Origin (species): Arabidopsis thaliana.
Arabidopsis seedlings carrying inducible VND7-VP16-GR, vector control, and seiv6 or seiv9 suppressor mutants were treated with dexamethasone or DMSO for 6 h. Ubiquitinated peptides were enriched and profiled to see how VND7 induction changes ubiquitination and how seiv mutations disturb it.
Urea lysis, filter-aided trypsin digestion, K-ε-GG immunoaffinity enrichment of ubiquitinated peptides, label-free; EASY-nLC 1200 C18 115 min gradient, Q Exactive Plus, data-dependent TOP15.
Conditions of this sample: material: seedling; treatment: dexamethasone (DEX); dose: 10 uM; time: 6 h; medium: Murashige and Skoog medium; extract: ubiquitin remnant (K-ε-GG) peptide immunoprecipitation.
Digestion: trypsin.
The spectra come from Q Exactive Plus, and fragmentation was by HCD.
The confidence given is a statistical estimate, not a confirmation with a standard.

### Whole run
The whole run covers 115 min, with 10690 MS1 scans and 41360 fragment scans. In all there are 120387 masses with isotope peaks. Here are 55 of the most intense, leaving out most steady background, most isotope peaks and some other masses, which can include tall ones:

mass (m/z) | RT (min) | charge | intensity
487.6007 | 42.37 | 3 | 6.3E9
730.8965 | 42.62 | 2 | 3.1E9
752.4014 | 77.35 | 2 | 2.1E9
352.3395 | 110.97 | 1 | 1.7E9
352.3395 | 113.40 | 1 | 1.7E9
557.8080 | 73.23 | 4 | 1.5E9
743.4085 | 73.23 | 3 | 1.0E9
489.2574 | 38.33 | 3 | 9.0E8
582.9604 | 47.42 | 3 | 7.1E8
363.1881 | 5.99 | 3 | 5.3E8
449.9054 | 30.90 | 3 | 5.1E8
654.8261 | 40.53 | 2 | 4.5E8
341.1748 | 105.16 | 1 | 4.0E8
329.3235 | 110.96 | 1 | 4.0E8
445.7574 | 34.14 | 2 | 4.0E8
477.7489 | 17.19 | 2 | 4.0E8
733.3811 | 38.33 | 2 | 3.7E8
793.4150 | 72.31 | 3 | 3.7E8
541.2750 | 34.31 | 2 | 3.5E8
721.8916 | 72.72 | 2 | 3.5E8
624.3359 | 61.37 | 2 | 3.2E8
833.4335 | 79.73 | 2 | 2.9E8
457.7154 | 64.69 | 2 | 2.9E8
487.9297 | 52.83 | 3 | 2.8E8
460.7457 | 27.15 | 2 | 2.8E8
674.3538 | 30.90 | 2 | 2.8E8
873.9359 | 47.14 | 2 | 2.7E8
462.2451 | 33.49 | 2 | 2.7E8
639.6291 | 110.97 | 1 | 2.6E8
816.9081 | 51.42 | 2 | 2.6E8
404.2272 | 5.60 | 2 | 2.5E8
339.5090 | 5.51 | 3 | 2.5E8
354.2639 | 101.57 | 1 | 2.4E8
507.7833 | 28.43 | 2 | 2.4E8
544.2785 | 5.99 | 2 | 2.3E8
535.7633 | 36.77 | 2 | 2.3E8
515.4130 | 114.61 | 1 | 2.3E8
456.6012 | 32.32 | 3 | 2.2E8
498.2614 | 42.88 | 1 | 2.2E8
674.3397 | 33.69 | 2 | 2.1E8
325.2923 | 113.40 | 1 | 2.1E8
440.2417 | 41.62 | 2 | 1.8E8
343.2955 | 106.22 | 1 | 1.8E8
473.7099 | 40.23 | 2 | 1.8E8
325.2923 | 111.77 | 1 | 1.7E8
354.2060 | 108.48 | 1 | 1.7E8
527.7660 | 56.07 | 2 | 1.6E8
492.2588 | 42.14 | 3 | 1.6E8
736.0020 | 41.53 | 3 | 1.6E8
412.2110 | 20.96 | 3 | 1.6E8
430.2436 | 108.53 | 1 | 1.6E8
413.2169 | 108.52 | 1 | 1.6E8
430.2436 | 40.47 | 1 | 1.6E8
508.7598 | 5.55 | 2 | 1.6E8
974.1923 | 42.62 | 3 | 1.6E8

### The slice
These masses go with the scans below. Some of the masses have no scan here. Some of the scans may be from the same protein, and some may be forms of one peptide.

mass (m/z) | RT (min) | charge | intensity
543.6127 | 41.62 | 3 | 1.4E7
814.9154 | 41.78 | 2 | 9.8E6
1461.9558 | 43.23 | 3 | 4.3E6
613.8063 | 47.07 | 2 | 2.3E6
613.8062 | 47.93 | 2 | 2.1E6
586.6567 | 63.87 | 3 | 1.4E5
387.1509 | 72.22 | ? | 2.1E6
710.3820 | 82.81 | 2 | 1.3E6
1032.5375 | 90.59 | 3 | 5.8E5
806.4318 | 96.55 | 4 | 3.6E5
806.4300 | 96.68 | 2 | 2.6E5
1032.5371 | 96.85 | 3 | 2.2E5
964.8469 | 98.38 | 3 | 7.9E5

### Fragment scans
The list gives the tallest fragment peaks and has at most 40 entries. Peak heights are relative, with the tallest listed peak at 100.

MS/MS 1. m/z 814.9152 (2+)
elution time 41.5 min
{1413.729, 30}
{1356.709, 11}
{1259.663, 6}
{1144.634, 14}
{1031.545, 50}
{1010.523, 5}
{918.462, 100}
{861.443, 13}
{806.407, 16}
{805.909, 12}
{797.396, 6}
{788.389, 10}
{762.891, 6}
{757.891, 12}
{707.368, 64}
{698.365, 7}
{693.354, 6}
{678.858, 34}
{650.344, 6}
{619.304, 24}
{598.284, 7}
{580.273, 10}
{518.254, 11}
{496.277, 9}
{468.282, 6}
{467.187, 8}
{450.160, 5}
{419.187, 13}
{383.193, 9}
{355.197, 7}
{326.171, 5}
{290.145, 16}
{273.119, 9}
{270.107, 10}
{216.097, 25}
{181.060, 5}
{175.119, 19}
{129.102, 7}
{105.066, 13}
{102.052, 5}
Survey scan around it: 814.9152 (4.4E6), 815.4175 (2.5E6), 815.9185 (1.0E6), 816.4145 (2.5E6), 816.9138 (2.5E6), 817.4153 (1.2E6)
Best candidate: SQGPDLLGK[GG]TVEDR 0.99
Peak assignments:
y7 918.462
y12²⁺ 707.368
y8 1031.545
y11²⁺ 678.858
y12 1413.729
b2 216.097
y5 619.304
y1 175.119
y2 290.145
prec-NH3²⁺ 806.407
y9 1144.634
y3 419.187
y6 861.443
prec-H2O²⁺ 805.909
y11 1356.709
y4 518.254
int(GPD) 270.107
b6-H2O 580.273
int(GPDL) 383.193
b3 273.119
int(PDLLG) 496.277
b5-H2O 467.187
b6 598.284
y12-H2O²⁺ 698.365
y10 1259.663
y13-NH3²⁺ 762.891
b7-H2O 693.354
int(PDL) 326.171
b9 1010.523

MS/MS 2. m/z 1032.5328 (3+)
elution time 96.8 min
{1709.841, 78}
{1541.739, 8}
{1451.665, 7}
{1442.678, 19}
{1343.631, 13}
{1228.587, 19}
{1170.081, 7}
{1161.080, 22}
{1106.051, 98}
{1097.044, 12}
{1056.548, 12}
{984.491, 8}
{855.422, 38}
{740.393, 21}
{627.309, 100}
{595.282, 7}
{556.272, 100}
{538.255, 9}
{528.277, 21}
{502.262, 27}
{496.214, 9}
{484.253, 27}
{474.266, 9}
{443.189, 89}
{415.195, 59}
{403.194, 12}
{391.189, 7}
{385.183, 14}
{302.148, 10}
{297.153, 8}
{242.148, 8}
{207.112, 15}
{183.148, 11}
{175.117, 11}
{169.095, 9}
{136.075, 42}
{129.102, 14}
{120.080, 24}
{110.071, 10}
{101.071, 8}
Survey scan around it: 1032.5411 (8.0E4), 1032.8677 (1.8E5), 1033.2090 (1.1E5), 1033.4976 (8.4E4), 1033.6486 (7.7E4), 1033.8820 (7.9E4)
Best candidate: QPAYLALQPFGTVPAVVDGDYK[GG]IFESR 0.90
Peak assignments:
b6-NH3 627.309
b5-NH3 556.272
y19²⁺ 1106.051
b4-NH3 443.189
y14 1709.841
Y immonium 136.075
y14²⁺ 855.422
int(PFGTV) 502.262
F immonium 120.080
y20-H2O²⁺ 1161.080
b7-NH3 740.393
y9 1228.587
y11 1442.678
int(PFGT) 403.194
y19-H2O²⁺ 1097.044
y7 1056.548
y1 175.117
int(PFG) 302.148
y4 538.255
int(PA) 169.095
int(LQ) 242.148
y12 1541.739
b3 297.153
a1 101.071
y20²⁺ 1170.081
y3 391.189

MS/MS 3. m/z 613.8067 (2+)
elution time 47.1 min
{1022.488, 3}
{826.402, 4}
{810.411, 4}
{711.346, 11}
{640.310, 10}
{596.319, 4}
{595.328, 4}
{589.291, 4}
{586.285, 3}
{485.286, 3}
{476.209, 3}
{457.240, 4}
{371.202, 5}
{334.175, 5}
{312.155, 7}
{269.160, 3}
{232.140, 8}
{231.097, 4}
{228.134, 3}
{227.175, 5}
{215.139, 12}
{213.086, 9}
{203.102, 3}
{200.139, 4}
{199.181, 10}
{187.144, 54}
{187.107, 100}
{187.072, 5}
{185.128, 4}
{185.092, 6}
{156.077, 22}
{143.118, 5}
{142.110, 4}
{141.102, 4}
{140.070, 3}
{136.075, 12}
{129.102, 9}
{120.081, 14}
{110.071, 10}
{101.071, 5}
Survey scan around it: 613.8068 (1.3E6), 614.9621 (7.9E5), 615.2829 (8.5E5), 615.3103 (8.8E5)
Best candidate: ETVAK[GG]YSFPA 0.90
Peak assignments:
y2 187.107
F immonium 120.081
Y immonium 136.075
int(K[GG]YSF) 640.310
b2-H2O 213.086
b3-H2O 312.155
y3 334.175
b2 231.097
y6 826.402
a2 203.102
b8-H2O 1022.488

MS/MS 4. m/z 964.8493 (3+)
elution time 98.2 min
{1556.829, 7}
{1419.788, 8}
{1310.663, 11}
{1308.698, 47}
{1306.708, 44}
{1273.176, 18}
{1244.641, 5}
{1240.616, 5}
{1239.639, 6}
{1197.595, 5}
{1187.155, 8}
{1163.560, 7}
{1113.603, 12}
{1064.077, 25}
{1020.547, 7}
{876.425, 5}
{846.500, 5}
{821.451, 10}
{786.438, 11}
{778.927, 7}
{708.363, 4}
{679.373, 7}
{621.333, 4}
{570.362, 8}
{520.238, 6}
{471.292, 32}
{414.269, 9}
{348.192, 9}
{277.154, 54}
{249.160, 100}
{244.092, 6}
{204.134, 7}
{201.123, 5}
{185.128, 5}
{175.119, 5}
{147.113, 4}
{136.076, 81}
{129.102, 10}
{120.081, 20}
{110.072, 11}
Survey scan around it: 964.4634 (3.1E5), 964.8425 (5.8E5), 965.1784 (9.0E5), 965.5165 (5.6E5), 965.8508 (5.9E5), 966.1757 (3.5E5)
Best candidate: YLAGDFVSLADLAHLPFTDYLVGPIGK 0.90
Peak assignments:
a2 249.160
Y immonium 136.076
b2 277.154
y25²⁺ 1308.698
y12 1306.708
y5 471.292
y20²⁺ 1064.077
F immonium 120.081
y24²⁺ 1273.176
y21²⁺ 1113.603
H immonium 110.072
y1-H2O 129.102
y4 414.269
b3 348.192
y22²⁺ 1187.155
y6 570.362
y13 1419.788
y2 204.134
y14²⁺ 778.927
y14 1556.829
y19²⁺ 1020.547
b5 520.238
int(AGD) 244.092
y23²⁺ 1244.641
y8 846.500
int(LA) 185.128
int(SL) 201.123
y1 147.113

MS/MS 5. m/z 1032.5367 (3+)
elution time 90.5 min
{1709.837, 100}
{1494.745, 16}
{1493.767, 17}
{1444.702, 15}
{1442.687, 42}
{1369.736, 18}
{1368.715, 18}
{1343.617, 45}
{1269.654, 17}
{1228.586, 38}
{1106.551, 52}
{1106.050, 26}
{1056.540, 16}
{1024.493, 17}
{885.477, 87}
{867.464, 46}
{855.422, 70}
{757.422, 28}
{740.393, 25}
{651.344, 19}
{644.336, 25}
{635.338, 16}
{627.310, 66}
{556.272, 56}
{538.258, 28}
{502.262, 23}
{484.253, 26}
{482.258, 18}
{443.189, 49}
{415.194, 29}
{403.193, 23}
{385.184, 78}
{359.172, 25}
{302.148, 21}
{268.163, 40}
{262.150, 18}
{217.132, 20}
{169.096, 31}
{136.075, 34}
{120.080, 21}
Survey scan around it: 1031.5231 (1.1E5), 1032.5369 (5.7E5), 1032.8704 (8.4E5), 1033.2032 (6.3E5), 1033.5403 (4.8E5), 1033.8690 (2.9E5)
The same precursor as scan 2, but 6 min earlier. Recurring here: scan 2's y4, y7, y9, y11, y14, y14²⁺ and y19²⁺.
Best candidate: QPAYLALQPFGTVPAVVDGDYK[GG]IFESR 0.90
Peak assignments:
y14 1709.837
b8 885.477
y14²⁺ 855.422
b6-NH3 627.310
b5-NH3 556.272
y19²⁺ isotope 1106.551
b4-NH3 443.189
b8-H2O 867.464
y10 1343.617
y11 1442.687
int(VPA) 268.163
y9 1228.586
Y immonium 136.075
int(PA) 169.096
b7 757.422
y4 538.258
y19²⁺ 1106.050
b7-NH3 740.393
b6 644.336
int(PFGTV) 502.262
int(PFGT) 403.193
int(PFG) 302.148
F immonium 120.080
y5 651.344
y2 262.150
int(PAVVD) 482.258
b13-H2O 1368.715
b12-H2O 1269.654
y7 1056.540

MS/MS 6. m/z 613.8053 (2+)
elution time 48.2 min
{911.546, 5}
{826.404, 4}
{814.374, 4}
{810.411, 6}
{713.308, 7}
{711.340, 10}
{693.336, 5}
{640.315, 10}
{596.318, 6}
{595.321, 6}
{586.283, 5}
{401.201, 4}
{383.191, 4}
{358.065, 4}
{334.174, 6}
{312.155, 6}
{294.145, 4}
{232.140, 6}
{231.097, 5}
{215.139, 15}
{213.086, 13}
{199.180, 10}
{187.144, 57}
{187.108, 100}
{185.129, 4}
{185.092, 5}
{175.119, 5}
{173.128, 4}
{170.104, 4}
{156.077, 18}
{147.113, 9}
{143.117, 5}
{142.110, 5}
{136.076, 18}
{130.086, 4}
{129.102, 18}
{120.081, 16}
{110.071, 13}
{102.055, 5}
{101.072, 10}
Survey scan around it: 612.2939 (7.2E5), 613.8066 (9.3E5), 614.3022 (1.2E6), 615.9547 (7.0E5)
The same precursor as scan 3. Recurring here: scan 3's b2, y2, y3 and y6.
Best candidate: ETVAK[GG]YSFPA 0.90
Peak assignments:
y2 187.108
Y immonium 136.076
F immonium 120.081
b2-H2O 213.086
b3-H2O 312.155
y3 334.174
a1 102.055
b2 231.097
y6 826.404
b4 401.201
b4-H2O 383.191

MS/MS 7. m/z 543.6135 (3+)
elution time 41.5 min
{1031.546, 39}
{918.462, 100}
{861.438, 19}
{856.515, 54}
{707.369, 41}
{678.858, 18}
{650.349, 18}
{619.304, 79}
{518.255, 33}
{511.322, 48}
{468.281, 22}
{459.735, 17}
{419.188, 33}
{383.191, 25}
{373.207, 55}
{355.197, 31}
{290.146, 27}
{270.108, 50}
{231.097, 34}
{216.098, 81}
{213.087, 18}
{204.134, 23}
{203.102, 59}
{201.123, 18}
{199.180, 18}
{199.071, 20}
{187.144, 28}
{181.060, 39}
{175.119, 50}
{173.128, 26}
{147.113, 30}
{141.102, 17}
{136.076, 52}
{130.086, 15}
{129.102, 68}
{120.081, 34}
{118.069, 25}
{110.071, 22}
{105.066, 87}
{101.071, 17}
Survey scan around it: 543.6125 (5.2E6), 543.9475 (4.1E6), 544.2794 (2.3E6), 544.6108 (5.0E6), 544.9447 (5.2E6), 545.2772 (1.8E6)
The same neutral mass as scan 1, in a different charge state and at about the same time. Shared peaks include scan 1's y3, y4, y5, y6, y7, y8, y11²⁺ and y12²⁺.
Best candidate: SQGPDLLGK[GG]TVEDR 0.99
Peak assignments:
y7 918.462
b2 216.098
y5 619.304
y1 175.119
int(GPD) 270.108
y12²⁺ 707.369
y8 1031.546
y3 419.188
y4 518.255
y2 290.146
int(GPDL) 383.191
b2-NH3 199.071
y6 861.438
y11²⁺ 678.858
Q immonium 101.071
y7²⁺ 459.735

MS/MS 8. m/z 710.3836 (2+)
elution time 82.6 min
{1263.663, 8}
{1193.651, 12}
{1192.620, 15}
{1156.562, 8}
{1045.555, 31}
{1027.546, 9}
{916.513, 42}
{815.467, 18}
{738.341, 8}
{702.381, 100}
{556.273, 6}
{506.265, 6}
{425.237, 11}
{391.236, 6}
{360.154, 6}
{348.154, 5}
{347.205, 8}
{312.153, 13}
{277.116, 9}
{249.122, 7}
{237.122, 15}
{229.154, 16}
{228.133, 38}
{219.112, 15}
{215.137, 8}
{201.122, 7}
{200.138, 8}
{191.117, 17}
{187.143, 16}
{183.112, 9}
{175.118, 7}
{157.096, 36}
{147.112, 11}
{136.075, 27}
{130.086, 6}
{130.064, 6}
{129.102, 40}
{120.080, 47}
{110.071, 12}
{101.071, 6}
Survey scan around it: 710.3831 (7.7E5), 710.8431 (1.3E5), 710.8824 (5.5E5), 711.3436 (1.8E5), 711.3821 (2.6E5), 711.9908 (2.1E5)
Best candidate: GVAFETIPVDLMK 0.99
Peak assignments:
y6 702.381
F immonium 120.080
y8 916.513
a2 129.102
b3 228.133
b2 157.096
y9 1045.555
y7 815.467
int(AF-CO) 191.117
int(TI-CO) 187.143
int(AF) 219.112
y10 1192.620
int(PVD) 312.153
int(IPVD) 425.237
y1 147.112
y9-H2O 1027.546
int(FE) 277.116
int(TI) 215.137
y11 1263.663
a3 200.138
int(FE-CO) 249.122
int(PVDLM) 556.273
y3 391.236
y4 506.265
y1-NH3 130.086
int(AFE) 348.154

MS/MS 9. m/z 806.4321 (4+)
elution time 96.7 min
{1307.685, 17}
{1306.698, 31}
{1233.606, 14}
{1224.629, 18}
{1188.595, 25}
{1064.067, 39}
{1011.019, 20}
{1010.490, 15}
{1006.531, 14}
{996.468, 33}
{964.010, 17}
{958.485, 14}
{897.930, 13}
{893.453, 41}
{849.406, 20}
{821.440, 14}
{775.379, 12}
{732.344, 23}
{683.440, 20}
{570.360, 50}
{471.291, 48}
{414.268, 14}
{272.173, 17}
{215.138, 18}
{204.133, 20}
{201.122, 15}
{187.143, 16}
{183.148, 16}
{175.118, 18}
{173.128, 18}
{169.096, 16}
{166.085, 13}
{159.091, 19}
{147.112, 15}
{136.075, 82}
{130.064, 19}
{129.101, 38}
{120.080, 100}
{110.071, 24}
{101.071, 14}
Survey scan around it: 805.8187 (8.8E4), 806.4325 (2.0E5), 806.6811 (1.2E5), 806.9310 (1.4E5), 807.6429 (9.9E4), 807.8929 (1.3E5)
Best candidate: SK[GG]YLAGDFVSLADLAHLPFTDYLVGPIGK isolated at M+1 0.90
Peak assignments:
F immonium 120.080
Y immonium 136.075
y6 570.360
y5 471.291
b16-NH3²⁺ 893.453
y20²⁺ 1064.067
y1-H2O 129.101
b8 996.468
y12 1306.698
b21²⁺ 1188.595
H immonium 110.071
b13-H2O²⁺ 732.344
y2 204.133
y7 683.440
b7 849.406
int(SL-CO) 173.128
y18²⁺ 964.010
y1 147.112
int(SL) 201.122
b17²⁺ 958.485
y4 414.268

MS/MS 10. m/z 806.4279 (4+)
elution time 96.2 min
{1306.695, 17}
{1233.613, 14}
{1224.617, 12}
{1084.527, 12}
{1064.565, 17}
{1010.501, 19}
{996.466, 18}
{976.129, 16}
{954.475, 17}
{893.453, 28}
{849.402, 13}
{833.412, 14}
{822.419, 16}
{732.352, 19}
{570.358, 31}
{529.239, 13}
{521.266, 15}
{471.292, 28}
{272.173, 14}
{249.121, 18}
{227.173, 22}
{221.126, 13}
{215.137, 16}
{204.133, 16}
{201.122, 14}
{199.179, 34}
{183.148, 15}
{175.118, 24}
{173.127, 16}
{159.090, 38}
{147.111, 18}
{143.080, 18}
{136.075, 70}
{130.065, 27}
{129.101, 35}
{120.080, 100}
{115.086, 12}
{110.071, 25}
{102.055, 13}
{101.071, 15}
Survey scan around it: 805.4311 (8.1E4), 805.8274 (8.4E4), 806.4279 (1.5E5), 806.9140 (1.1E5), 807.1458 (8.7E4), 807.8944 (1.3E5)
Best candidate: SK[GG]YLAGDFVSLADLAHLPFTDYLVGPIGK isolated at M+1 0.90
Peak assignments:
F immonium 120.080
Y immonium 136.075
y1-H2O 129.101
y6 570.358
y5 471.292
H immonium 110.071
b13-H2O²⁺ 732.352
int(FT) 249.121
y1 147.111
b8 996.466
y12 1306.695
int(SL-CO) 173.127
y2 204.133
b15²⁺ 833.412
int(SL) 201.122
int(FT-CO) 221.126
b7 849.402

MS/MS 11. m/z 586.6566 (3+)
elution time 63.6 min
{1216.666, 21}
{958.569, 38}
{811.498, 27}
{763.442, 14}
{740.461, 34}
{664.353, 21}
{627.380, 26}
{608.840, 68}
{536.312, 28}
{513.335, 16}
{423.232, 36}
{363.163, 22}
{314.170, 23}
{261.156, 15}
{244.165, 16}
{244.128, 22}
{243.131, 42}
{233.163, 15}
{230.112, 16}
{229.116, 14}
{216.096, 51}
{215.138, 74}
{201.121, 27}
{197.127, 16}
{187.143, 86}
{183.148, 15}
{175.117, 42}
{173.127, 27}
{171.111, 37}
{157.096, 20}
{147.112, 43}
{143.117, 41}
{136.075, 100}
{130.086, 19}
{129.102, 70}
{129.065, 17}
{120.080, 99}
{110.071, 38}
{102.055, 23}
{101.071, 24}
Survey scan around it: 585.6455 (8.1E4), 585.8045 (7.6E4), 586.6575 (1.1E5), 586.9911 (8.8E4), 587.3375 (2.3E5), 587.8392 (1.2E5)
Best candidate: IEAVEPNK[GG]NLITFR 0.99
Peak assignments:
F immonium 120.080
a2 215.138
y9²⁺ 608.840
b2 243.131
y1 175.117
y3 423.232
y4 536.312
E immonium 102.055
b3 314.170
y9 1216.666
y10-H2O²⁺ 664.353
y6 763.442

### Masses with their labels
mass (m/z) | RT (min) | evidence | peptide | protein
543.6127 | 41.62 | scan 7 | SQGPDLLGK[GG]TVEDR | GSTF9
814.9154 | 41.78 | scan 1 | SQGPDLLGK[GG]TVEDR | GSTF9
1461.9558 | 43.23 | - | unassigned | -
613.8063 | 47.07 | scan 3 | ETVAK[GG]YSFPA | GSTF9
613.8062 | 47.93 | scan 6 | ETVAK[GG]YSFPA | GSTF9
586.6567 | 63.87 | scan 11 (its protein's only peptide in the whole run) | IEAVEPNK[GG]NLITFR | MLP28 (rests on one peptide)
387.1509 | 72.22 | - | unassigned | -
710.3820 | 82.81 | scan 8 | GVAFETIPVDLMK | GSTF9
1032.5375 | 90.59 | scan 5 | QPAYLALQPFGTVPAVVDGDYK[GG]IFESR | GSTF9
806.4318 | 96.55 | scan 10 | SK[GG]YLAGDFVSLADLAHLPFTDYLVGPIGK isolated at M+1 | GSTF9
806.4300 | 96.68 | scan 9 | SK[GG]YLAGDFVSLADLAHLPFTDYLVGPIGK isolated at M+1 | GSTF9
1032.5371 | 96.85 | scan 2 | QPAYLALQPFGTVPAVVDGDYK[GG]IFESR | GSTF9
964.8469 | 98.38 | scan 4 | YLAGDFVSLADLAHLPFTDYLVGPIGK | GSTF9

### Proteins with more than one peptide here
- Scans 1, 2, 3, 4, 5, 6, 7, 8, 9 and 10: 6 peptides of Glutathione S-transferase F9 (GSTF9, O80852). These scans cover residues 24-36, 41-67, 79-92, 153-181 and 206-215 of its 215 residues.